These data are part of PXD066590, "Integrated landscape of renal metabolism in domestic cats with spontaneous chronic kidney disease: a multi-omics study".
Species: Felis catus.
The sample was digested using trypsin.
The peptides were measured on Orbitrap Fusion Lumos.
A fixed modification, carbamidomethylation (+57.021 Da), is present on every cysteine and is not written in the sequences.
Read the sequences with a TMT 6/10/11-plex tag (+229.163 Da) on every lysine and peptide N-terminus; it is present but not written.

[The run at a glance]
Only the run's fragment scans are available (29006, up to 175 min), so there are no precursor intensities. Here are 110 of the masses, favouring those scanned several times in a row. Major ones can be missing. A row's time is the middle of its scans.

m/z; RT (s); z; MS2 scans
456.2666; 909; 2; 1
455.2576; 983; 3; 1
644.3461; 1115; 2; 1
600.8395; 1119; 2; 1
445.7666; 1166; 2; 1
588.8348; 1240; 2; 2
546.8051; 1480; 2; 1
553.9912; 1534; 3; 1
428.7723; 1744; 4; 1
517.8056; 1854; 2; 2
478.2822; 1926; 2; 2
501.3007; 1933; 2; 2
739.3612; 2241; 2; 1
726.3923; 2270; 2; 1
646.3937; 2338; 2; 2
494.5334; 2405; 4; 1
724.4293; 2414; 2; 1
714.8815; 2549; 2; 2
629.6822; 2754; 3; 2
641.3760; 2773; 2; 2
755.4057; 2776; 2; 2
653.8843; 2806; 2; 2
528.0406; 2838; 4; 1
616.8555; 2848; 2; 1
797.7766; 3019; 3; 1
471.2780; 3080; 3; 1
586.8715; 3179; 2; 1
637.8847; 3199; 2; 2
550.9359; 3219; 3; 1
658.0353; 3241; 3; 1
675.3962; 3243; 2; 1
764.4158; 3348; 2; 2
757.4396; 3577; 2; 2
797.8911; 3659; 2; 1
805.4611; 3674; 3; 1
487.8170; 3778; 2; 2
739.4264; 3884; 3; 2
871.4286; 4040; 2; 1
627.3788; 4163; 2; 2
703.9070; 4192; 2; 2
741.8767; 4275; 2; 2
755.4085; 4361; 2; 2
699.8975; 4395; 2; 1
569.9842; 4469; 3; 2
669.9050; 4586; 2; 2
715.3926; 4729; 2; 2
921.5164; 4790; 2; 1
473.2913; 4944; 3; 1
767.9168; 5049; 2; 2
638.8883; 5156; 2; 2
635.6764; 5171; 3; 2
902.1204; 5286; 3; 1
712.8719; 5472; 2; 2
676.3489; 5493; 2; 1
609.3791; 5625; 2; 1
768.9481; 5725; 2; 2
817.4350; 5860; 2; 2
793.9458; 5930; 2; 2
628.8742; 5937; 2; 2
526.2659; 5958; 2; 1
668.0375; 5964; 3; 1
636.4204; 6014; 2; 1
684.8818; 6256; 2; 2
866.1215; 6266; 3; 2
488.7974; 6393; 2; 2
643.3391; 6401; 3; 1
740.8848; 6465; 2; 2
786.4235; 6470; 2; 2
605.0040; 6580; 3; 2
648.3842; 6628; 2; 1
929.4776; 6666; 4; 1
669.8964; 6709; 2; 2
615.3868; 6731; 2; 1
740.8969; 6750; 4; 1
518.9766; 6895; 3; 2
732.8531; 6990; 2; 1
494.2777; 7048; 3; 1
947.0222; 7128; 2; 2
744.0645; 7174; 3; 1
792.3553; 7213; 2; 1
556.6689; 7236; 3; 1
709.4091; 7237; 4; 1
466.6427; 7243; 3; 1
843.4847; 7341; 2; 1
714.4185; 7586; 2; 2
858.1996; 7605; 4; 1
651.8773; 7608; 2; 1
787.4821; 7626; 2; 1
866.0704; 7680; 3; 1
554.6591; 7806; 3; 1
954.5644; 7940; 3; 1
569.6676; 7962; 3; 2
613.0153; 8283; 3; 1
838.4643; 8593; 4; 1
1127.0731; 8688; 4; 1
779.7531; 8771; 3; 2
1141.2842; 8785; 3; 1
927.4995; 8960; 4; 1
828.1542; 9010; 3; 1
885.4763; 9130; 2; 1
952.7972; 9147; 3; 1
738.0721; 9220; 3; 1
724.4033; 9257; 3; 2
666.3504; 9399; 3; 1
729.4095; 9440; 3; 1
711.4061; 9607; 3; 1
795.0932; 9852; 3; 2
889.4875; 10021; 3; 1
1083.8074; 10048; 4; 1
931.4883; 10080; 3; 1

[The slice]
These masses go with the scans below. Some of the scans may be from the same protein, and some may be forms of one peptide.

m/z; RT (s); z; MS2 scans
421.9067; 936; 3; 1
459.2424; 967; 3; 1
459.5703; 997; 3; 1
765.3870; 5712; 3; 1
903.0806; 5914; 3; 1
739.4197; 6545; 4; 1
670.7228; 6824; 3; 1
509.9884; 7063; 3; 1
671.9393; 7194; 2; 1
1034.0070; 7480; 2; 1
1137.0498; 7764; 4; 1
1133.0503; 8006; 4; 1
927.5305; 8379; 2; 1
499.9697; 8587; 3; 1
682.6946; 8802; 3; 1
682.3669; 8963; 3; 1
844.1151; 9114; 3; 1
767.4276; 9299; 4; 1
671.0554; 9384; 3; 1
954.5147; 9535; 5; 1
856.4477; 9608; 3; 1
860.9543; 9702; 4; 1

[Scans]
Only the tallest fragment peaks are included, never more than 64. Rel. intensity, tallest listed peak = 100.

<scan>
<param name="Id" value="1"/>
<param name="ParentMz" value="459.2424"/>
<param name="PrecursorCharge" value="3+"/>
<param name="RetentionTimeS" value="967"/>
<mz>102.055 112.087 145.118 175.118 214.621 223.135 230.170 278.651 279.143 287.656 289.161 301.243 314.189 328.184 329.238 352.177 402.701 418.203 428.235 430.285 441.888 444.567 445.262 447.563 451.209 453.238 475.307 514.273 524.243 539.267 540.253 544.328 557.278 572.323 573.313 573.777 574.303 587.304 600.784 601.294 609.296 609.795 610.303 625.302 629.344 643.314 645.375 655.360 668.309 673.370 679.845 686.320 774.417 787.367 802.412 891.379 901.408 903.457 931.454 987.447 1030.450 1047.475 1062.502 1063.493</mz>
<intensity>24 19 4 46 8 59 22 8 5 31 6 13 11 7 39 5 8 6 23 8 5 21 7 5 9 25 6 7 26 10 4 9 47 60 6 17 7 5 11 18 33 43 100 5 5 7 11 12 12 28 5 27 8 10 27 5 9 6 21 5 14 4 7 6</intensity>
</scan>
Proposed peptide: VENTEENRR
ID confidence: 99%
Next best: none
Source protein: Fructose-bisphosphate aldolase (ALDOB, A0ABI7WN22)
Ions assigned: [(175.12, "y1"), (445.26, "y3"), (223.14, "y3(2+)"), (574.30, "y4"), (287.66, "y4(2+)"), (352.18, "y5(2+)"), (402.70, "y6(2+)"), (1047.48, "y8"), (524.24, "y8(2+)"), (329.24, "b1"), (572.32, "b3"), (673.37, "b4"), (802.41, "b5"), (931.45, "b6"), (428.24, "y3-17"), (214.62, "y3-17(2+)"), (557.28, "y4-17"), (278.65, "y4-18(2+)"), (279.14, "y4-17(2+)"), (686.32, "y5-17"), (787.37, "y6-17"), (901.41, "y7-17"), (451.21, "y7-17(2+)"), (1030.45, "y8-17"), (655.36, "b4-18"), (301.24, "a1"), (430.29, "a2"), (544.33, "a3"), (645.38, "a4"), (774.42, "a5"), (903.46, "a6"), (453.24, "precursor-18(3+)"), (102.06, "Imm-E"), (112.09, "Imm-R-17"), (230.17, "intact tag")]

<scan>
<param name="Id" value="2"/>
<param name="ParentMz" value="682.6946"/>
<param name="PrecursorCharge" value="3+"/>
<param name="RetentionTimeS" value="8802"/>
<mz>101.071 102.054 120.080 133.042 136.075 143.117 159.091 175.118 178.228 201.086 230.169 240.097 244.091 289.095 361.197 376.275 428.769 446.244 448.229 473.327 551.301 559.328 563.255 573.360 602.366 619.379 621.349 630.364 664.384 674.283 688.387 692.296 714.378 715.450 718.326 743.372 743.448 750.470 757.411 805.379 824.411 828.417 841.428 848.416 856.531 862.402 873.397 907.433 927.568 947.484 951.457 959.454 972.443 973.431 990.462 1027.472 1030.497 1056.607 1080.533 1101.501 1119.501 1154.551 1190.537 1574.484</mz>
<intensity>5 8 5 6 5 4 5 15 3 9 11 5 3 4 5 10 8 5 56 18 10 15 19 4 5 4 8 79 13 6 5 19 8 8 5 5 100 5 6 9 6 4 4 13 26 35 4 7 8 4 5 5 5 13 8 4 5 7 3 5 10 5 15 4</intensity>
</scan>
Proposed peptide: ESLALIAEQGLEN(deam)SWR
ID confidence: 99%
Next best: none
Source protein: Alanine--glyoxylate aminotransferase (AGXT, P41689)
Ions assigned: [(175.12, "y1"), (361.20, "y2"), (448.23, "y3"), (563.26, "y4"), (692.30, "y5"), (805.38, "y6"), (862.40, "y7"), (990.46, "y8"), (1119.50, "y9"), (1190.54, "y10"), (446.24, "b2"), (559.33, "b3"), (630.36, "b4"), (743.45, "b5"), (856.53, "b6"), (927.57, "b7"), (1056.61, "b8"), (674.28, "y5-18"), (972.44, "y8-18"), (973.43, "y8-17"), (1101.50, "y9-18"), (602.37, "a4"), (715.45, "a5"), (201.09, "AE internal"), (101.07, "Imm-Q"), (102.05, "Imm-E"), (159.09, "Imm-W"), (230.17, "intact tag")]

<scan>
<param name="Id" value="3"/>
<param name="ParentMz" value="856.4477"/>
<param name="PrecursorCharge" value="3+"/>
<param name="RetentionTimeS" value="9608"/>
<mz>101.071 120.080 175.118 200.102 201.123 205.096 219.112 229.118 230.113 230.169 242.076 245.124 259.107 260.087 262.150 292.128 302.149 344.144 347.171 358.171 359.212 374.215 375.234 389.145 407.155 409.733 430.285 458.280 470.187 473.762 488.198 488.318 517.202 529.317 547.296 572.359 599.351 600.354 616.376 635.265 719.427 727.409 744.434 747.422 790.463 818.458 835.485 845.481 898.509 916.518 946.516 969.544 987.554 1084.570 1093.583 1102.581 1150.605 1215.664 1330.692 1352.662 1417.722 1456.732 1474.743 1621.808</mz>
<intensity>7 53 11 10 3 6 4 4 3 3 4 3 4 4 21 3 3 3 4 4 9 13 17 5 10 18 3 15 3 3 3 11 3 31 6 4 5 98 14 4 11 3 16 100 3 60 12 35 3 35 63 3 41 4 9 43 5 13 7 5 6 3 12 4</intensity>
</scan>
Proposed peptide: EVAAFAQFGSDLDAATQQLLSR
ID confidence: 99%
Next best: none
Source protein: ATP synthase subunit alpha (ATP5F1A, A0ABI7YD11)
Ions assigned: [(175.12, "y1"), (262.15, "y2"), (375.23, "y3"), (488.32, "y4"), (616.38, "y5"), (744.43, "y6"), (845.48, "y7"), (916.52, "y8"), (987.55, "y9"), (1102.58, "y10"), (1215.66, "y11"), (1330.69, "y12"), (1417.72, "y13"), (1474.74, "y14"), (1621.81, "y15"), (359.21, "b1"), (458.28, "b2"), (529.32, "b3"), (600.35, "b4"), (747.42, "b5"), (818.46, "b6"), (946.52, "b7"), (1093.58, "b8"), (1150.61, "b9"), (1352.66, "b11"), (245.12, "y2-17"), (599.35, "y5-17"), (727.41, "y6-17"), (898.51, "y8-18"), (969.54, "y9-18"), (1084.57, "y10-18"), (1456.73, "y14-18"), (430.29, "a2"), (572.36, "a4"), (719.43, "a5"), (790.46, "a6"), (200.10, "AQ internal"), (201.12, "LS internal"), (205.10, "FG internal"), (219.11, "AF internal"), (229.12, "DL internal"), (230.11, "TQ internal"), (242.08, "GSD-18 internal"), (260.09, "GSD internal"), (292.13, "FGS internal"), (344.14, "DLD internal"), (347.17, "FAQ internal"), (358.17, "TQQ internal"), (407.16, "FGSD internal"), (101.07, "Imm-Q"), (120.08, "Imm-F"), (230.17, "intact tag")]

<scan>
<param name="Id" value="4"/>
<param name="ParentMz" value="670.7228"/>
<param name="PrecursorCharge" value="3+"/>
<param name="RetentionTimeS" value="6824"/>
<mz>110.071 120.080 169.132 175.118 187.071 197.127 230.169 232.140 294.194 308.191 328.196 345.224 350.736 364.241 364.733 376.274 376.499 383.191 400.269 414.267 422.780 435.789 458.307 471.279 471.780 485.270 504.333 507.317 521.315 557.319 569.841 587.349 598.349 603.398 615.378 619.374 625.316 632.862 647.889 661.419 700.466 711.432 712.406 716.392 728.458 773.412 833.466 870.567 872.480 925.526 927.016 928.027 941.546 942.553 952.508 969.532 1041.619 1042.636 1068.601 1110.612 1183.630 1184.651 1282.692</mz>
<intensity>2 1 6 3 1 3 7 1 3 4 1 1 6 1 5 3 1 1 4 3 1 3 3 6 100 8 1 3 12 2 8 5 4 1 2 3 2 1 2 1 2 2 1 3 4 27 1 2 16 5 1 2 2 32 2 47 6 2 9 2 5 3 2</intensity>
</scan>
Proposed peptide: RTGAIVDVPVGEELLGR
ID confidence: 99%
Next best: none
Source protein: ATP synthase subunit alpha (ATP5F1A, A0ABI7YD11)
Ions assigned: [(175.12, "y1"), (232.14, "y2"), (345.22, "y3"), (458.31, "y4"), (587.35, "y5"), (716.39, "y6"), (773.41, "y7"), (872.48, "y8"), (969.53, "y9"), (485.27, "y9(2+)"), (1068.60, "y10"), (1183.63, "y11"), (1282.69, "y12"), (615.38, "b4"), (308.19, "b4(2+)"), (728.46, "b5"), (364.73, "b5(2+)"), (414.27, "b6(2+)"), (942.55, "b7"), (471.78, "b7(2+)"), (1041.62, "b8"), (521.32, "b8(2+)"), (569.84, "b9(2+)"), (619.37, "b10(2+)"), (647.89, "b11(2+)"), (712.41, "b12(2+)"), (833.47, "b14(2+)"), (328.20, "y3-17"), (952.51, "y9-17"), (598.35, "b4-17"), (711.43, "b5-17"), (925.53, "b7-17"), (700.47, "a5"), (169.13, "VP-28 internal"), (187.07, "GE internal"), (197.13, "VP internal"), (383.19, "PVGE internal"), (625.32, "PVGEEL internal"), (230.17, "intact tag")]

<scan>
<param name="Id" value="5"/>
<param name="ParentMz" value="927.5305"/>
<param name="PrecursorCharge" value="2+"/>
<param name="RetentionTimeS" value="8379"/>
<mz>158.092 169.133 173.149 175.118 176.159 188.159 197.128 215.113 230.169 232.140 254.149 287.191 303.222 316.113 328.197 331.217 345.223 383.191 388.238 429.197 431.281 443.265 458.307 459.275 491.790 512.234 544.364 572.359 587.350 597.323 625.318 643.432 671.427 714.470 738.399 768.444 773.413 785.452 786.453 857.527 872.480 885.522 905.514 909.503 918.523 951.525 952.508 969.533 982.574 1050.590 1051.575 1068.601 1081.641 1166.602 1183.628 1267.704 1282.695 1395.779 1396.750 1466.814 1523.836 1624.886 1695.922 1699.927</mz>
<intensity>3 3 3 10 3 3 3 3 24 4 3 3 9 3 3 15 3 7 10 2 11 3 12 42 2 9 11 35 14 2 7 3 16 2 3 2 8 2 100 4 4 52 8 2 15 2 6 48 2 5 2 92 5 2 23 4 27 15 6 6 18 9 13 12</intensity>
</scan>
Against scan 4, this peptide measures about 156.10 Da lighter. Shared peaks include scan 4's y4, y5, y7, y8, y9, y10, y11 and y12. Moved by the same mass: that scan's b4 to 459.28 (b3 here), b5 to 572.36 (b4 here), b7 to 786.45 (b6 here), b8 to 885.52 (b7 here).
Proposed peptide: TGAIVDVPVGEELLGR
ID confidence: 99%
Next best: none
Source protein: ATP synthase subunit alpha (ATP5F1A, A0ABI7YD11)
Ions assigned: [(175.12, "y1"), (232.14, "y2"), (345.22, "y3"), (458.31, "y4"), (587.35, "y5"), (773.41, "y7"), (872.48, "y8"), (969.53, "y9"), (1068.60, "y10"), (1183.63, "y11"), (1282.70, "y12"), (1395.78, "y13"), (1466.81, "y14"), (1523.84, "y15"), (331.22, "b1"), (388.24, "b2"), (459.28, "b3"), (572.36, "b4"), (671.43, "b5"), (786.45, "b6"), (885.52, "b7"), (982.57, "b8"), (1081.64, "b9"), (1267.70, "b11"), (1396.75, "b12"), (158.09, "y1-17"), (215.11, "y2-17"), (328.20, "y3-17"), (951.53, "y9-18"), (952.51, "y9-17"), (1050.59, "y10-18"), (1051.58, "y10-17"), (1166.60, "y11-17"), (768.44, "b6-18"), (303.22, "a1"), (431.28, "a3"), (544.36, "a4"), (643.43, "a5"), (857.53, "a7"), (918.52, "precursor-18(2+)"), (169.13, "VP-28 internal"), (197.13, "VP internal"), (254.15, "PVG internal"), (316.11, "GEE internal"), (383.19, "PVGE internal"), (429.20, "GEEL internal"), (512.23, "PVGEE internal"), (625.32, "PVGEEL internal"), (230.17, "intact tag")]

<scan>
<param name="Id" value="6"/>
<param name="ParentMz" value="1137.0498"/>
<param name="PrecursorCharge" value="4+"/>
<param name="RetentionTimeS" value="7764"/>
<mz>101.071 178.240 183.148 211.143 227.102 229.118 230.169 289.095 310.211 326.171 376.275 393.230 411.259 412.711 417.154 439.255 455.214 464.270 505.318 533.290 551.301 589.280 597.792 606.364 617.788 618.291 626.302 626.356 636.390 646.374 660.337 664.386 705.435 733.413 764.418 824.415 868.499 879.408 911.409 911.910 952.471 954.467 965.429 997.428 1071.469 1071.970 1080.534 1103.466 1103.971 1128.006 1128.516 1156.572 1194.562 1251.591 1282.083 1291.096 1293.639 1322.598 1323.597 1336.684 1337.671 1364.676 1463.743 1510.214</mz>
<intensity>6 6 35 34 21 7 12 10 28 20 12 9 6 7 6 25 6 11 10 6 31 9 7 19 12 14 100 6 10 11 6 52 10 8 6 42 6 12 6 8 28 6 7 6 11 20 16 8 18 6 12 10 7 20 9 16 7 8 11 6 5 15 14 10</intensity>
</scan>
Proposed peptide: YASICQQNGLVPIVEPEVLPDGDHDM(ox)EHCQYVTEK
ID confidence: 99%
Next best: none
Source protein: Fructose-bisphosphate aldolase (ALDOB, A0ABI7WN22)
Ions assigned: [(376.28, "y1"), (505.32, "y2"), (606.36, "y3"), (705.44, "y4"), (868.50, "y5"), (1156.57, "y7"), (1293.64, "y8"), (911.41, "y12(2+)"), (997.43, "y14(2+)"), (1103.47, "y16(2+)"), (1322.60, "y20(2+)"), (393.23, "b1"), (464.27, "b2"), (551.30, "b3"), (664.39, "b4"), (824.42, "b5"), (952.47, "b6"), (1080.53, "b7"), (1194.56, "b8"), (1251.59, "b9"), (1364.68, "b10"), (1463.74, "b11"), (879.41, "y12-64(2+)"), (965.43, "y14-64(2+)"), (1071.47, "y16-64(2+)"), (533.29, "b3-18"), (646.37, "b4-18"), (636.39, "a4"), (1336.68, "a10"), (310.21, "LVP internal"), (326.17, "VEP internal"), (417.15, "CQQ internal"), (439.26, "PIVE internal"), (455.21, "VEPE internal"), (101.07, "Imm-Q"), (230.17, "intact tag"), (911.91, "y12(2+)+i"), (1071.97, "y16-64(2+)+i"), (1103.97, "y16(2+)+i")]

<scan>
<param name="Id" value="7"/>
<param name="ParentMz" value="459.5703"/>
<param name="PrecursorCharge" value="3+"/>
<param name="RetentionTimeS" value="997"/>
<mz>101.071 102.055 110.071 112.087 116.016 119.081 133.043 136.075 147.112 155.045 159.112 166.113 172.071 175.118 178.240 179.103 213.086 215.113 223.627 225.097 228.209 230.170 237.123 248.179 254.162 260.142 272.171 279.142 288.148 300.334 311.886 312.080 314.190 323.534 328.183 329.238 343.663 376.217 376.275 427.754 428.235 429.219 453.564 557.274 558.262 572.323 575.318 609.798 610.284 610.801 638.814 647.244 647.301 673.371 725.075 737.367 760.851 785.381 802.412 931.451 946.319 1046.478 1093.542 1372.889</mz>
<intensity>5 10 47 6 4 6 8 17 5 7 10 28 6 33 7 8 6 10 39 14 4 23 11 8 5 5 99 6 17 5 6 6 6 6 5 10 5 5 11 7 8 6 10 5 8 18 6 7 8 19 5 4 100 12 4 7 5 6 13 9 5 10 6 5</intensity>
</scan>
Relative to scan 1, the neutral mass is about 0.98 Da heavier. The peaks in common include that scan's b1, b3, b4, b5, b6 and y1. Moved by the same mass, divided by the ion's charge: that scan's y3(2+) to 223.63, y4(2+) to 288.15.
Proposed peptide: VENTEEN(deam)RR
ID confidence: 99%
Next best: none
Source protein: Fructose-bisphosphate aldolase (ALDOB, A0ABI7WN22)
Ions assigned: [(175.12, "y1"), (166.11, "y2(2+)"), (223.63, "y3(2+)"), (288.15, "y4(2+)"), (329.24, "b1"), (572.32, "b3"), (673.37, "b4"), (802.41, "b5"), (931.45, "b6"), (1046.48, "b7"), (314.19, "y2-17"), (428.24, "y3-18"), (429.22, "y3-17"), (215.11, "y3-17(2+)"), (557.27, "y4-18"), (558.26, "y4-17"), (279.14, "y4-18(2+)"), (343.66, "y5-18(2+)"), (785.38, "b5-17"), (453.56, "precursor-18(3+)"), (102.06, "Imm-E"), (112.09, "Imm-R-17"), (230.17, "intact tag")]

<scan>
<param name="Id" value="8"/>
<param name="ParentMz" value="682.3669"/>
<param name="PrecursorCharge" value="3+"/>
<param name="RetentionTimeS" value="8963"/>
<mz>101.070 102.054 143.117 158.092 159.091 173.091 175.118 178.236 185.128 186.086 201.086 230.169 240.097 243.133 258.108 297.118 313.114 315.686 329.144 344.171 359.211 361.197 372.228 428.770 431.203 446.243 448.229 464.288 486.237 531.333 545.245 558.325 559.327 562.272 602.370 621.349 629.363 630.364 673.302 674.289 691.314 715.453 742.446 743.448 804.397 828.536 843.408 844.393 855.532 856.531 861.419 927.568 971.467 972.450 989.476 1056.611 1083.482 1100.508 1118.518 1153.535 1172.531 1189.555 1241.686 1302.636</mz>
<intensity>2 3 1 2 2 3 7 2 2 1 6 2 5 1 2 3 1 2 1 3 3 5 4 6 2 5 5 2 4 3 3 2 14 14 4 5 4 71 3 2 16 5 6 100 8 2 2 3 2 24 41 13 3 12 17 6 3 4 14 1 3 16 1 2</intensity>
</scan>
Against scan 2, the neutral mass is about 0.98 Da lighter. The peaks in common include that scan's b4, b5, b6, b7, b8, y1, y2 and y3. Moved by the same mass: scan 2's y4 to 562.27, y5 to 691.31, y6 to 804.40, y7 to 861.42, y8 to 989.48.
Proposed peptide: ESLALIAEQGLENSWR
ID confidence: 99%
Next best: none
Source protein: Alanine--glyoxylate aminotransferase (AGXT, P41689)
Ions assigned: [(175.12, "y1"), (361.20, "y2"), (448.23, "y3"), (562.27, "y4"), (691.31, "y5"), (804.40, "y6"), (861.42, "y7"), (989.48, "y8"), (1118.52, "y9"), (1189.56, "y10"), (1302.64, "y11"), (359.21, "b1"), (446.24, "b2"), (559.33, "b3"), (630.36, "b4"), (743.45, "b5"), (856.53, "b6"), (927.57, "b7"), (1056.61, "b8"), (1241.69, "b10"), (158.09, "y1-17"), (344.17, "y2-17"), (431.20, "y3-17"), (545.25, "y4-17"), (673.30, "y5-18"), (674.29, "y5-17"), (843.41, "y7-18"), (844.39, "y7-17"), (971.47, "y8-18"), (972.45, "y8-17"), (486.24, "y8-18(2+)"), (1100.51, "y9-18"), (1172.53, "y10-17"), (531.33, "a3"), (602.37, "a4"), (715.45, "a5"), (828.54, "a6"), (173.09, "AE-28 internal"), (185.13, "LA internal"), (186.09, "QG internal"), (201.09, "AE internal"), (240.10, "EQ-18 internal"), (243.13, "LE internal"), (258.11, "EQ internal"), (329.14, "AEQ internal"), (101.07, "Imm-Q"), (102.05, "Imm-E"), (159.09, "Imm-W"), (230.17, "intact tag")]

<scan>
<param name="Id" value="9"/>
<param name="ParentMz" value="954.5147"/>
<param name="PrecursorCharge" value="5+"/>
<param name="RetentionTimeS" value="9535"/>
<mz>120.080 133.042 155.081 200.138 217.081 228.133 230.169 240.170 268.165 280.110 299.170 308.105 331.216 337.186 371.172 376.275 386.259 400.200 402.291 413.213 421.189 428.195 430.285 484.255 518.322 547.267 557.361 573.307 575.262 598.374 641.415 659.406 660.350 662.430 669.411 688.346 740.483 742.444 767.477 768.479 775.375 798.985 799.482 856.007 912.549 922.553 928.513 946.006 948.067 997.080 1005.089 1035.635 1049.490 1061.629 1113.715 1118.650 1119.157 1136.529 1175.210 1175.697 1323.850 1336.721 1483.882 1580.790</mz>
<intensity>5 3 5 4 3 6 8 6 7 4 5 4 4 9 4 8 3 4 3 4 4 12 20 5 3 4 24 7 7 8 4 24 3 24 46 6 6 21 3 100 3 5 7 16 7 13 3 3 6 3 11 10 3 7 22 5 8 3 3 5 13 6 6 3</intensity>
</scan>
Proposed peptide: TVPAAVPGICFLSGGMSEEDATLNLNAINLCPLPKPWK
ID confidence: 99%
Next best: none
Source protein: Fructose-bisphosphate aldolase (ALDOB, A0ABI7WN22)
Ions assigned: [(376.28, "y1"), (659.41, "y3"), (1113.72, "y5"), (557.36, "y5(2+)"), (1323.85, "y7"), (662.43, "y7(2+)"), (1483.88, "y8"), (742.44, "y8(2+)"), (798.99, "y9(2+)"), (856.01, "y10(2+)"), (912.55, "y11(2+)"), (948.07, "y12(2+)"), (1005.09, "y13(2+)"), (1061.63, "y14(2+)"), (1118.65, "y15(2+)"), (331.22, "b1"), (430.29, "b2"), (598.37, "b4"), (669.41, "b5"), (768.48, "b6"), (922.55, "b8"), (1035.64, "b9"), (402.29, "a2"), (641.42, "a5"), (740.48, "a6"), (155.08, "PG internal"), (200.14, "LN-28 internal"), (217.08, "SE internal"), (228.13, "LN internal"), (268.17, "VPA internal"), (280.11, "CF-28 internal"), (299.17, "LNA internal"), (308.11, "CF internal"), (371.17, "LCP internal"), (413.21, "NLNA internal"), (421.19, "ICF internal"), (428.20, "PGIC internal"), (484.26, "LCPL internal"), (575.26, "PGICF internal"), (688.35, "PGICFL internal"), (120.08, "Imm-F"), (133.04, "Imm-C(cam)"), (230.17, "intact tag"), (799.48, "y9(2+)+i"), (1119.16, "y15(2+)+i")]
Probable co-eluting peptide: VEDIIEAINTFPYR (2+, m/z 955.02): b3 573.31, b6 928.51, y11 1336.72, y13 1580.79

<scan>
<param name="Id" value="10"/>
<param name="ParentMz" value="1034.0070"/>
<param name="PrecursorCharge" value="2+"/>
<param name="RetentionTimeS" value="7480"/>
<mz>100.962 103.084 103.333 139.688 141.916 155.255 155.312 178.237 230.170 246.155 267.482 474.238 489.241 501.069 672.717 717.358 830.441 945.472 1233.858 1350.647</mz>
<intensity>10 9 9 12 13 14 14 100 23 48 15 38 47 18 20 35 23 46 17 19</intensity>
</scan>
Proposed peptide: EDGSVIDYELIDQDAR
ID confidence: 90%
Next best: none
Source protein: Annexin (ANXA2, A0ABI8A2I2)
Ions assigned: [(246.16, "y2"), (489.24, "y4"), (474.24, "b2"), (717.36, "b5"), (830.44, "b6"), (945.47, "b7"), (1350.65, "b10"), (230.17, "intact tag")]

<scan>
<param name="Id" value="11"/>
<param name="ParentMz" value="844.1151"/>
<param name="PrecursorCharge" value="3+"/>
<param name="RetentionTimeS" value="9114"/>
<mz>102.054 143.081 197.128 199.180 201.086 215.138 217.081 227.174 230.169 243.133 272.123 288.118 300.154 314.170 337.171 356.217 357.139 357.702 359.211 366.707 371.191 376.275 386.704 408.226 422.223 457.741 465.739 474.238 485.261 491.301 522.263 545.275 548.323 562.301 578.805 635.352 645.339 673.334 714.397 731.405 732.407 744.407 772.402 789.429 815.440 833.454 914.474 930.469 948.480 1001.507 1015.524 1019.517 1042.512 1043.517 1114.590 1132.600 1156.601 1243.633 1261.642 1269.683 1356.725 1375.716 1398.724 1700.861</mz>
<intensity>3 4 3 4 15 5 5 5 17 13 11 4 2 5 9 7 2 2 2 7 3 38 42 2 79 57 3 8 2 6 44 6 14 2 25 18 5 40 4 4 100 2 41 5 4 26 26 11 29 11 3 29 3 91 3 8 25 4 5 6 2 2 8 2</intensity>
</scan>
Proposed peptide: EDAQVAAEILEIADTPSGDK
ID confidence: 99%
Next best: none
Source protein: Annexin (ANXA6, A0ABI7Y7R8)
Ions assigned: [(376.28, "y1"), (491.30, "y2"), (548.32, "y3"), (635.35, "y4"), (732.41, "y5"), (366.71, "y5(2+)"), (833.45, "y6"), (948.48, "y7"), (1019.52, "y8"), (1132.60, "y9"), (1261.64, "y10"), (744.41, "y12(2+)"), (359.21, "b1"), (474.24, "b2"), (545.28, "b3"), (673.33, "b4"), (772.40, "b5"), (914.47, "b7"), (1043.52, "b8"), (1156.60, "b9"), (1269.68, "b10"), (1398.72, "b11"), (714.40, "y5-18"), (357.70, "y5-18(2+)"), (815.44, "y6-18"), (408.23, "y6-18(2+)"), (930.47, "y7-18"), (465.74, "y7-18(2+)"), (1001.51, "y8-18"), (1114.59, "y9-18"), (1243.63, "y10-18"), (1356.73, "y11-18"), (645.34, "a4"), (1015.52, "a8"), (143.08, "AA internal"), (199.18, "IL-28 internal"), (201.09, "AE internal"), (215.14, "EI-28 internal"), (217.08, "DT internal"), (227.17, "IL internal"), (243.13, "EI internal"), (272.12, "AAE internal"), (288.12, "ADT internal"), (300.15, "IAD internal"), (314.17, "AEI internal"), (356.22, "EIL internal"), (357.14, "PSGD internal"), (371.19, "VAAE internal"), (485.26, "EILE internal"), (102.05, "Imm-E"), (230.17, "intact tag")]

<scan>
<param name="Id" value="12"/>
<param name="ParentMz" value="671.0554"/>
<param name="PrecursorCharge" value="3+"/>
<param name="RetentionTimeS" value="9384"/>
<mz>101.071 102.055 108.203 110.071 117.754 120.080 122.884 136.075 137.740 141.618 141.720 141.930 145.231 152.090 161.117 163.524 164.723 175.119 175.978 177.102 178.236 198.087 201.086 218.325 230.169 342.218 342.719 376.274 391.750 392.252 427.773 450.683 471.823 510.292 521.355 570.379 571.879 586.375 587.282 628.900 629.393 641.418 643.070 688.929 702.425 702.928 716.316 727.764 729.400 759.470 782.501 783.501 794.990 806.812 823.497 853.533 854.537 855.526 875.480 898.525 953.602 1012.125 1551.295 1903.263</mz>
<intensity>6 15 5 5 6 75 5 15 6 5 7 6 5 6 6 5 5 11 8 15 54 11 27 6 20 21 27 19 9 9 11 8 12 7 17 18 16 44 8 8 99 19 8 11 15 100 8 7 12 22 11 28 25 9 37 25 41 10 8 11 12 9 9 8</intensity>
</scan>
Proposed peptide: LKEIVTN(deam)FLAGFEA
ID confidence: 98%
Next best: none
Source protein: ATP synthase subunit alpha (ATP5F1A, A0ABI7YD11)
Ions assigned: [(471.82, "b4(2+)"), (521.36, "b5(2+)"), (571.88, "b6(2+)"), (629.39, "b7(2+)"), (702.93, "b8(2+)"), (759.47, "b9(2+)"), (794.99, "b10(2+)"), (823.50, "b11(2+)"), (201.09, "y2-18"), (102.06, "Imm-E"), (120.08, "Imm-F"), (230.17, "intact tag")]

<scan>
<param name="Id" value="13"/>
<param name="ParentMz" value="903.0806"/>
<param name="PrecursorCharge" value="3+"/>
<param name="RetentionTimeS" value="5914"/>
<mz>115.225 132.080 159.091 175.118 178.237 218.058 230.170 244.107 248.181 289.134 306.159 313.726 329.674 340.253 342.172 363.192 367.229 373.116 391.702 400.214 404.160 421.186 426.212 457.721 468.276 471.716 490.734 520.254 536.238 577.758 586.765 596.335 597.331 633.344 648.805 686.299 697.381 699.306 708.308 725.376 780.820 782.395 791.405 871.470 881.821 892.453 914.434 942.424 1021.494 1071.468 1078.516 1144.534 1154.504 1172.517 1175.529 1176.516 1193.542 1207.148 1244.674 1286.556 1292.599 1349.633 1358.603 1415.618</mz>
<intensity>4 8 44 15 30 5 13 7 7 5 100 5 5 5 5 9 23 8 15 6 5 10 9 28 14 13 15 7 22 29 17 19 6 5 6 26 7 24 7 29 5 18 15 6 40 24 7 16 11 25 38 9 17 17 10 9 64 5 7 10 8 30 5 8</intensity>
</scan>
Proposed peptide: HTQEGCETWGVN(deam)GETGTLVDMR
ID confidence: 90%
Next best: none
Source protein: T-complex protein 1 subunit gamma (CCT3, A0ABI7XF76)
Ions assigned: [(175.12, "y1"), (306.16, "y2"), (421.19, "y3"), (520.25, "y4"), (791.41, "y7"), (892.45, "y8"), (1021.49, "y9"), (1078.52, "y10"), (1193.54, "y11"), (1349.63, "y13"), (367.23, "b1"), (468.28, "b2"), (596.34, "b3"), (725.38, "b4"), (363.19, "b4(2+)"), (782.40, "b5"), (391.70, "b5(2+)"), (942.42, "b6"), (471.72, "b6(2+)"), (1071.47, "b7"), (536.24, "b7(2+)"), (1172.52, "b8"), (586.77, "b8(2+)"), (1358.60, "b9"), (1415.62, "b10"), (708.31, "b10(2+)"), (289.13, "y2-17"), (404.16, "y3-17"), (1175.53, "y11-18"), (1176.52, "y11-17"), (1154.50, "b8-18"), (577.76, "b8-18(2+)"), (699.31, "b10-18(2+)"), (697.38, "a4"), (914.43, "a6"), (218.06, "GC internal"), (244.11, "WG internal"), (159.09, "Imm-W"), (230.17, "intact tag")]

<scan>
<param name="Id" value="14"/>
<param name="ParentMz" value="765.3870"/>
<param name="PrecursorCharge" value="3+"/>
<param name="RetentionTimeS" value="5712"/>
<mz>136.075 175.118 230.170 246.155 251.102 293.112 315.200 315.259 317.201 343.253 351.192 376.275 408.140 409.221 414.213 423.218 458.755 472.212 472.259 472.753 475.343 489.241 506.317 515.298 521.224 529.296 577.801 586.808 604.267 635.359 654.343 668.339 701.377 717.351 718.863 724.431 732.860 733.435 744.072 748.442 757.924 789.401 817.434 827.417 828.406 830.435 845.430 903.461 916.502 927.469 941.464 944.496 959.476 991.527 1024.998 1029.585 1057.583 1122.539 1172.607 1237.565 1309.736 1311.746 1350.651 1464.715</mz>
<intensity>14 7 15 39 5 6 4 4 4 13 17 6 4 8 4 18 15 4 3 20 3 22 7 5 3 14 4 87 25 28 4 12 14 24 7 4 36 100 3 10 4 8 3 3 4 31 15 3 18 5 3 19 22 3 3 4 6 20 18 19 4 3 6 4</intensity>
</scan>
Relative to scan 10, this peptide measures about 227.14 Da heavier. Recurring here: that scan's y2 and y4. Shifted by that mass: scan 10's b2 to 701.38 (b4 here), b5 to 944.50 (b7 here), b6 to 1057.58 (b8 here), b7 to 1172.61 (b9 here).
Proposed peptide: RAEDGSVIDYELIDQDAR
ID confidence: 99%
Next best: none
Source protein: Annexin (ANXA2, A0ABI8A2I2)
Ions assigned: [(175.12, "y1"), (246.16, "y2"), (489.24, "y4"), (604.27, "y5"), (717.35, "y6"), (830.44, "y7"), (959.48, "y8"), (1122.54, "y9"), (1237.57, "y10"), (1350.65, "y11"), (701.38, "b4"), (351.19, "b4(2+)"), (845.43, "b6"), (423.22, "b6(2+)"), (944.50, "b7"), (472.75, "b7(2+)"), (1057.58, "b8"), (529.30, "b8(2+)"), (1172.61, "b9"), (586.81, "b9(2+)"), (668.34, "b10(2+)"), (1464.72, "b11"), (732.86, "b11(2+)"), (789.40, "b12(2+)"), (903.46, "b14(2+)"), (1025.00, "b16(2+)"), (472.21, "y4-17"), (941.46, "y8-18"), (827.42, "b6-18"), (828.41, "b6-17"), (414.21, "b6-18(2+)"), (927.47, "b7-17"), (577.80, "b9-18(2+)"), (817.43, "a6"), (916.50, "a7"), (1029.59, "a8"), (293.11, "YE internal"), (408.14, "DYE internal"), (521.22, "IDYE internal"), (136.08, "Imm-Y"), (230.17, "intact tag")]

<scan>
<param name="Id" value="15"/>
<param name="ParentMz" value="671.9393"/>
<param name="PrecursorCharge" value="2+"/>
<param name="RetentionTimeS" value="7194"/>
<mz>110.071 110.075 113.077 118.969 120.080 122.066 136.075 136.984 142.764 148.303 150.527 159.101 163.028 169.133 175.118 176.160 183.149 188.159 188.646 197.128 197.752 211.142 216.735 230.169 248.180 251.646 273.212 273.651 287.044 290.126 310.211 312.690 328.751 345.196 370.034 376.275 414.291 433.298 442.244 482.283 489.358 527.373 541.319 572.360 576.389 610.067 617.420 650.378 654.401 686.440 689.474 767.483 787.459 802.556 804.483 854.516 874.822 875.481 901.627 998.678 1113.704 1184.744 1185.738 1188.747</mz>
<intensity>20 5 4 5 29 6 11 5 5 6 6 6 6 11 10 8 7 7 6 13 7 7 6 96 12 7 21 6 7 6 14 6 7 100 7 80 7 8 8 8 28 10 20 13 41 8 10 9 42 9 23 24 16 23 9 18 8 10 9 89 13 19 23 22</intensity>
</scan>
Proposed peptide: DPVLISLK
ID confidence: 99%
Next best: none
Source protein: Coronin (A0ABI8A3Z4)
Ions assigned: [(376.28, "y1"), (489.36, "y2"), (576.39, "y3"), (689.47, "y4"), (802.56, "y5"), (901.63, "y6"), (998.68, "y7"), (345.20, "b1"), (442.24, "b2"), (541.32, "b3"), (654.40, "b4"), (767.48, "b5"), (854.52, "b6"), (169.13, "PV-28 internal"), (197.13, "PV internal"), (310.21, "PVL internal"), (230.17, "intact tag")]

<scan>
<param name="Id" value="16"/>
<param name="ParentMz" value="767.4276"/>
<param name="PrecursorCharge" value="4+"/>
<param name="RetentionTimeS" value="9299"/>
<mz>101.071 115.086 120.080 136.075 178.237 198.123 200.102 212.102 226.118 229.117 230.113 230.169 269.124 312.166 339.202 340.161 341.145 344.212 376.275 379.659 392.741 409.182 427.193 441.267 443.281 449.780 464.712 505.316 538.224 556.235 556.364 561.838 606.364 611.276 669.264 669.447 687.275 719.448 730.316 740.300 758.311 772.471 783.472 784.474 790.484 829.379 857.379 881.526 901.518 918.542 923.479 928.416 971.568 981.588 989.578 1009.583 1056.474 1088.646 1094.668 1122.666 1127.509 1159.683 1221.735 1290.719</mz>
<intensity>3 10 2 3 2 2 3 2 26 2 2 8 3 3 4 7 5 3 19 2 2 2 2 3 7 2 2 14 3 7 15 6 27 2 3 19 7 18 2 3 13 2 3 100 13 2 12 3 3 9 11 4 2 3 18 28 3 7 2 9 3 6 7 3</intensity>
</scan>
Proposed peptide: NVLLDPQLVPGGGASEMAVAQALTEK
ID confidence: 99%
Next best: none
Source protein: T-complex protein 1 subunit gamma (CCT3, A0ABI7XF76)
Ions assigned: [(376.28, "y1"), (505.32, "y2"), (606.36, "y3"), (719.45, "y4"), (790.48, "y5"), (918.54, "y6"), (989.58, "y7"), (1088.65, "y8"), (1159.68, "y9"), (1290.72, "y10"), (923.48, "y17(2+)"), (344.21, "b1"), (443.28, "b2"), (556.36, "b3"), (669.45, "b4"), (784.47, "b5"), (881.53, "b6"), (1009.58, "b7"), (1122.67, "b8"), (1221.74, "b9"), (772.47, "y5-18"), (901.52, "y6-17"), (971.57, "y7-18"), (981.59, "a7"), (1094.67, "a8"), (198.12, "PQ-28 internal"), (200.10, "AQ internal"), (212.10, "PGG internal"), (226.12, "PQ internal"), (229.12, "LD internal"), (269.12, "PGGG internal"), (339.20, "PQL internal"), (340.16, "PGGGA internal"), (341.15, "DPQ internal"), (427.19, "PGGGAS internal"), (441.27, "VLLD internal"), (101.07, "Imm-Q"), (230.17, "intact tag")]

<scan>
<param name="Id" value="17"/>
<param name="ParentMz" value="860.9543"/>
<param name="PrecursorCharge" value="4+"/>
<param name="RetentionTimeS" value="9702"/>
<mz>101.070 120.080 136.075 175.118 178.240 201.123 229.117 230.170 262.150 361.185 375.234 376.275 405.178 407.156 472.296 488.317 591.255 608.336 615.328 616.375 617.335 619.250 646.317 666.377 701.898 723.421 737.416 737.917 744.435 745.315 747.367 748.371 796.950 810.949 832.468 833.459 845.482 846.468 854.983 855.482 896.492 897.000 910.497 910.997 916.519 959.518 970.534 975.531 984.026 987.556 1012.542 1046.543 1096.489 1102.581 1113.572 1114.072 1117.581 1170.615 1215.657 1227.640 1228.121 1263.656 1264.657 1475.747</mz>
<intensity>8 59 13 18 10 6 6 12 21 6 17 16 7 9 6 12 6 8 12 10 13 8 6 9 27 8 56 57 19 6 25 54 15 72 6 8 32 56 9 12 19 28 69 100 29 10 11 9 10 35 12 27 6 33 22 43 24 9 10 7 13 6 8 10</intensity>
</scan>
Compared with scan 3, the neutral mass is about 873.47 Da heavier. Recurring here: scan 3's y4, y5, y6, y7, y8, y9, y10 and y11.
Proposed peptide: LELAQYREVAAFAQFGSDLDAATQQLLSR
ID confidence: 99%
Next best: none
Source protein: ATP synthase subunit alpha (ATP5F1A, A0ABI7YD11)
Ions assigned: [(175.12, "y1"), (262.15, "y2"), (375.23, "y3"), (488.32, "y4"), (616.38, "y5"), (744.44, "y6"), (845.48, "y7"), (916.52, "y8"), (987.56, "y9"), (1102.58, "y10"), (1215.66, "y11"), (608.34, "y11(2+)"), (472.30, "b2"), (666.38, "b9(2+)"), (701.90, "b10(2+)"), (737.42, "b11(2+)"), (810.95, "b12(2+)"), (846.47, "b13(2+)"), (910.50, "b14(2+)"), (984.03, "b15(2+)"), (1012.54, "b16(2+)"), (1113.57, "b18(2+)"), (970.53, "y9-17"), (201.12, "LS internal"), (229.12, "EV internal"), (361.19, "AAFA internal"), (407.16, "FGSD internal"), (101.07, "Imm-Q"), (120.08, "Imm-F"), (136.08, "Imm-Y"), (230.17, "intact tag"), (737.92, "b11(2+)+i"), (911.00, "b14(2+)+i"), (1114.07, "b18(2+)+i")]

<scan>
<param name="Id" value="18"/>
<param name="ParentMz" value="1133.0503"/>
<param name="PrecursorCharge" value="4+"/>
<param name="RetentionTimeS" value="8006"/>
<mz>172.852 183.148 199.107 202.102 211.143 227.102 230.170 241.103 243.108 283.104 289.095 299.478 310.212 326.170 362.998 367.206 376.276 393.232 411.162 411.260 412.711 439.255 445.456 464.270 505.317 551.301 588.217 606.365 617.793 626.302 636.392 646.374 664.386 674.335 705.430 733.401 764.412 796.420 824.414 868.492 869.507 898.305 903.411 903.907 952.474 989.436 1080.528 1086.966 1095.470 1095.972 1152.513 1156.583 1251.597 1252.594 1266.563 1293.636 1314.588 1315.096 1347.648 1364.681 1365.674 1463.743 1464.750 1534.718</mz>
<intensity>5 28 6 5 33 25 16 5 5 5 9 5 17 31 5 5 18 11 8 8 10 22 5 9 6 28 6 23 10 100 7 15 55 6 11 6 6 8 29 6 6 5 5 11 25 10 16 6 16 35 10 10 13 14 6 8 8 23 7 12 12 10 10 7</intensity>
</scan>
Relative to scan 6, this peptide measures about 16.00 Da lighter. The peaks in common include that scan's b11, y1, y2, y3, y4, y5, y7 and y8. Moved by the same mass, divided by the ion's charge: scan 6's y12(2+) to 903.41, y14(2+) to 989.44, y16(2+) to 1095.47, y20(2+) to 1314.59.
Proposed peptide: YASICQQNGLVPIVEPEVLPDGDHDMEHCQYVTEK
ID confidence: 99%
Next best: none
Source protein: Fructose-bisphosphate aldolase (ALDOB, A0ABI7WN22)
Ions assigned: [(376.28, "y1"), (505.32, "y2"), (606.37, "y3"), (705.43, "y4"), (868.49, "y5"), (1156.58, "y7"), (1293.64, "y8"), (903.41, "y12(2+)"), (989.44, "y14(2+)"), (1095.47, "y16(2+)"), (1314.59, "y20(2+)"), (393.23, "b1"), (464.27, "b2"), (551.30, "b3"), (664.39, "b4"), (824.41, "b5"), (952.47, "b6"), (1080.53, "b7"), (1251.60, "b9"), (1364.68, "b10"), (1463.74, "b11"), (1086.97, "y16-17(2+)"), (646.37, "b4-18"), (1347.65, "b10-17"), (636.39, "a4"), (796.42, "a5"), (310.21, "LVP internal"), (326.17, "VEP internal"), (439.26, "PIVE internal"), (230.17, "intact tag"), (903.91, "y12(2+)+i"), (1095.97, "y16(2+)+i"), (1252.59, "b9+i"), (1315.10, "y20(2+)+i"), (1365.67, "b10+i"), (1464.75, "b11+i")]

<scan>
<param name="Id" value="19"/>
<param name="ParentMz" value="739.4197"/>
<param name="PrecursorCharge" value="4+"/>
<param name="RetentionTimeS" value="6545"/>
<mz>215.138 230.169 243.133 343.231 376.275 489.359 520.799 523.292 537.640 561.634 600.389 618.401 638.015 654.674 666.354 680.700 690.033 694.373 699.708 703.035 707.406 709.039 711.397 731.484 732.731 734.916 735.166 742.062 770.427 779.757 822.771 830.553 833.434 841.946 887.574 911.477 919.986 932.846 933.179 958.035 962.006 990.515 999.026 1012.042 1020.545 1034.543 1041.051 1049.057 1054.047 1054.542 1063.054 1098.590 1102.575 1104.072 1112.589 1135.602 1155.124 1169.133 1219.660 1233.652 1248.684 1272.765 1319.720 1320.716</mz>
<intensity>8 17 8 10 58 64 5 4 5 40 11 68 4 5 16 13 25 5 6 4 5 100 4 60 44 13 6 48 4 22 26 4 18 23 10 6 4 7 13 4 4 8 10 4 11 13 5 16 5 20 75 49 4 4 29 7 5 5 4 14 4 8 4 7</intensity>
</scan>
Proposed peptide: IVSRPEELREEDVGTGAGVLEIK
ID confidence: 99%
Next best: none
Source protein: T-complex protein 1 subunit gamma (CCT3, A0ABI7XF76)
Ions assigned: [(376.28, "y1"), (489.36, "y2"), (618.40, "y3"), (731.48, "y4"), (830.55, "y5"), (887.57, "y6"), (1272.77, "y11"), (958.04, "y16(2+)"), (1135.60, "y19(2+)"), (343.23, "b4(2+)"), (520.80, "b7(2+)"), (523.29, "b11(3+)"), (841.95, "b12(2+)"), (561.63, "b12(3+)"), (919.99, "b14(2+)"), (999.03, "b16(2+)"), (666.35, "b16(3+)"), (1034.54, "b17(2+)"), (690.03, "b17(3+)"), (1063.05, "b18(2+)"), (709.04, "b18(3+)"), (1112.59, "b19(2+)"), (742.06, "b19(3+)"), (1169.13, "b20(2+)"), (779.76, "b20(3+)"), (1233.65, "b21(2+)"), (822.77, "b21(3+)"), (600.39, "y3-18"), (711.40, "b10-17(2+)"), (833.43, "b12-17(2+)"), (911.48, "b14-17(2+)"), (962.01, "b15-17(2+)"), (990.52, "b16-17(2+)"), (1054.05, "b18-18(2+)"), (1054.54, "b18-17(2+)"), (1104.07, "b19-17(2+)"), (734.92, "precursor-18(4+)"), (735.17, "precursor-17(4+)"), (215.14, "EL-28 internal"), (243.13, "EL internal"), (230.17, "intact tag")]

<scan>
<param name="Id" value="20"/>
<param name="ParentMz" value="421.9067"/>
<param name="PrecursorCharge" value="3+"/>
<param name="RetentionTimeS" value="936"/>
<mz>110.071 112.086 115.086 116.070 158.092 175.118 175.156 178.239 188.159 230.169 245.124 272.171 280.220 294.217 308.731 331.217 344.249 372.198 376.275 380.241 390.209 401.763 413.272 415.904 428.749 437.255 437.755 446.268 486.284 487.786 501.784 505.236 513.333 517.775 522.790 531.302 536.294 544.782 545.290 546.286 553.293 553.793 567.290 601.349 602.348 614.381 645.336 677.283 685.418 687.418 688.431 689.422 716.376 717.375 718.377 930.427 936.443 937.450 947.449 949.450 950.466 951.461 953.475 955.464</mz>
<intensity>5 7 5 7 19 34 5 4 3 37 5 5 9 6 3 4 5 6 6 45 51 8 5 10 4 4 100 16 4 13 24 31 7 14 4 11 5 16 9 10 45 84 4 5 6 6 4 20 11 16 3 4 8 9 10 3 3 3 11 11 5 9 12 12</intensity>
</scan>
Proposed peptide: KGDDQSR
ID confidence: 99%
Next best: none
Source protein: T-complex protein 1 subunit gamma (CCT3, A0ABI7XF76)
Ions assigned: [(175.12, "y1"), (390.21, "y3"), (505.24, "y4"), (677.28, "y6"), (294.22, "b1(2+)"), (380.24, "b3(2+)"), (437.76, "b4(2+)"), (501.78, "b5(2+)"), (158.09, "y1-17"), (245.12, "y2-17"), (372.20, "y3-18"), (428.75, "b4-18(2+)"), (536.29, "b6-18(2+)"), (415.90, "precursor-18(3+)"), (112.09, "Imm-R-17"), (230.17, "intact tag")]

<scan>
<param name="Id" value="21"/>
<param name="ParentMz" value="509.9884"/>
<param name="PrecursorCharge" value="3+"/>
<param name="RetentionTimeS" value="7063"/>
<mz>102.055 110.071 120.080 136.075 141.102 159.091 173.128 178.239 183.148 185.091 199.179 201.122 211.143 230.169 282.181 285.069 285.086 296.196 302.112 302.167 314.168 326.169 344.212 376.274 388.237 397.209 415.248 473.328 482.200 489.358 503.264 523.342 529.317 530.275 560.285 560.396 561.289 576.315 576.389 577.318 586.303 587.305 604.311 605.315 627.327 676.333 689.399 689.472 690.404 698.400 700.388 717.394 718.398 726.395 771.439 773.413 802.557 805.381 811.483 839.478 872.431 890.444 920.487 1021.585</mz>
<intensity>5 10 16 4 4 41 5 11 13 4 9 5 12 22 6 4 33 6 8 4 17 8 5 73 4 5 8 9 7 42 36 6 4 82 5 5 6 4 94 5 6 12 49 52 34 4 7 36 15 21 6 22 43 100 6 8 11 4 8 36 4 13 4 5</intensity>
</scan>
Against scan 15, the neutral mass is about 185.08 Da heavier. Shared peaks include that scan's y1, y2, y3, y4 and y5. Moved by the same mass: scan 15's b1 to 530.28 (b3 here), b2 to 627.33 (b4 here), b3 to 726.40 (b5 here), b4 to 839.48 (b6 here).
Proposed peptide: NADPVLISLK
ID confidence: 99%
Next best: none
Source protein: Coronin (A0ABI8A3Z4)
Ions assigned: [(376.27, "y1"), (489.36, "y2"), (576.39, "y3"), (689.47, "y4"), (802.56, "y5"), (344.21, "b1"), (415.25, "b2"), (530.28, "b3"), (627.33, "b4"), (726.40, "b5"), (839.48, "b6"), (1021.59, "b8-18"), (698.40, "a5"), (811.48, "a6"), (173.13, "IS-28 internal"), (201.12, "IS internal"), (230.17, "intact tag")]

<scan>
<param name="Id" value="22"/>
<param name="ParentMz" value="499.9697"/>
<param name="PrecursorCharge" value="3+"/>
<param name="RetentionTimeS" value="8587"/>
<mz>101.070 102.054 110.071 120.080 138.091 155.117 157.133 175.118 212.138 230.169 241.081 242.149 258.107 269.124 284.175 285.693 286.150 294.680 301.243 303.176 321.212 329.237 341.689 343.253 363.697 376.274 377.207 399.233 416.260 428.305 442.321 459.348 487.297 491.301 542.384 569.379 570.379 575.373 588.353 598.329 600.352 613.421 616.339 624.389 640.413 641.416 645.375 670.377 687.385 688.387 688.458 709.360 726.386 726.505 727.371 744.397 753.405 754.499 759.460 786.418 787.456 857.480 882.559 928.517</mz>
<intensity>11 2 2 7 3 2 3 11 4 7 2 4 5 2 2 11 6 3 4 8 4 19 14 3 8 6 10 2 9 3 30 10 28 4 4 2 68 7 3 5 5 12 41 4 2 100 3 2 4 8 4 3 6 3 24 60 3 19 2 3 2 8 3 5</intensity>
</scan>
Proposed peptide: VIQALQEALQR
ID confidence: 99%
Next best: none
Source protein: Alanine--glyoxylate aminotransferase (AGXT, P41689)
Ions assigned: [(175.12, "y1"), (303.18, "y2"), (416.26, "y3"), (487.30, "y4"), (616.34, "y5"), (744.40, "y6"), (857.48, "y7"), (928.52, "y8"), (329.24, "b1"), (442.32, "b2"), (570.38, "b3"), (641.42, "b4"), (754.50, "b5"), (882.56, "b6"), (286.15, "y2-17"), (399.23, "y3-17"), (598.33, "y5-18"), (726.39, "y6-18"), (727.37, "y6-17"), (363.70, "y6-18(2+)"), (624.39, "b4-17"), (301.24, "a1"), (542.38, "a3"), (613.42, "a4"), (726.51, "a5"), (242.15, "IQ internal"), (258.11, "QE internal"), (101.07, "Imm-Q"), (102.05, "Imm-E"), (230.17, "intact tag")]

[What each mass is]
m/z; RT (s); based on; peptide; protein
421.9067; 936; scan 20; KGDDQSR; CCT3
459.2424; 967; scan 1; VENTEENRR; ALDOB
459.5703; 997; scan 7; VENTEEN(deam)RR; ALDOB
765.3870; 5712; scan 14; RAEDGSVIDYELIDQDAR; ANXA2
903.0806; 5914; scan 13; HTQEGCETWGVN(deam)GETGTLVDMR; CCT3
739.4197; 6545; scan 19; IVSRPEELREEDVGTGAGVLEIK; CCT3
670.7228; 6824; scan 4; RTGAIVDVPVGEELLGR; ATP5F1A
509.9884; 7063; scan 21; NADPVLISLK; Coronin (A0ABI8A3Z4)
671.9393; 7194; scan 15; DPVLISLK; Coronin (A0ABI8A3Z4)
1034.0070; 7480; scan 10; EDGSVIDYELIDQDAR; ANXA2
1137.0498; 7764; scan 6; YASICQQNGLVPIVEPEVLPDGDHDM(ox)EHCQYVTEK; ALDOB
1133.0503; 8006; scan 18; YASICQQNGLVPIVEPEVLPDGDHDMEHCQYVTEK; ALDOB
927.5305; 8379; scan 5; TGAIVDVPVGEELLGR; ATP5F1A
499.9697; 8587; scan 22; VIQALQEALQR; AGXT
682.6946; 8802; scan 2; ESLALIAEQGLEN(deam)SWR; AGXT
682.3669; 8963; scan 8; ESLALIAEQGLENSWR; AGXT
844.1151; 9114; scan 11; EDAQVAAEILEIADTPSGDK; ANXA6
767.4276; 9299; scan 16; NVLLDPQLVPGGGASEMAVAQALTEK; CCT3
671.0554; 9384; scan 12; LKEIVTN(deam)FLAGFEA; ATP5F1A
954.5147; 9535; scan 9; TVPAAVPGICFLSGGMSEEDATLNLNAINLCPLPKPWK; ALDOB
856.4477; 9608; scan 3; EVAAFAQFGSDLDAATQQLLSR; ATP5F1A
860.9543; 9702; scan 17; LELAQYREVAAFAQFGSDLDAATQQLLSR; ATP5F1A

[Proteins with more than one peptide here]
- Scans 1, 6, 7, 9 and 18: 3 peptides of Fructose-bisphosphate aldolase (ALDOB, A0ABI7WN22). These scans cover residues 77-85, 202-236 and 288-325 of its 392 residues.
- Scans 2, 8 and 22: 2 peptides of Alanine--glyoxylate aminotransferase (AGXT, P41689). These scans cover residues 296-311 and 398-408 of its 414 residues.
- Scans 3, 4, 5, 12 and 17: 5 peptides of ATP synthase subunit alpha (ATP5F1A, A0ABI7YD11). These scans cover residues 133-149, 435-463 and 540-553 of its 553 residues.
- Scans 10 and 14: 2 peptides of Annexin (ANXA2, A0ABI8A2I2). These scans cover residues 207-224 of its 367 residues.
- Scans 13, 16, 19 and 20: 4 peptides of T-complex protein 1 subunit gamma (CCT3, A0ABI7XF76). These scans cover residues 331-353, 400-425, 470-491 and 529-535 of its 545 residues.
- Scans 15 and 21: 2 peptides of Coronin (A0ABI8A3Z4). These scans cover residues 503-512 of its 595 residues.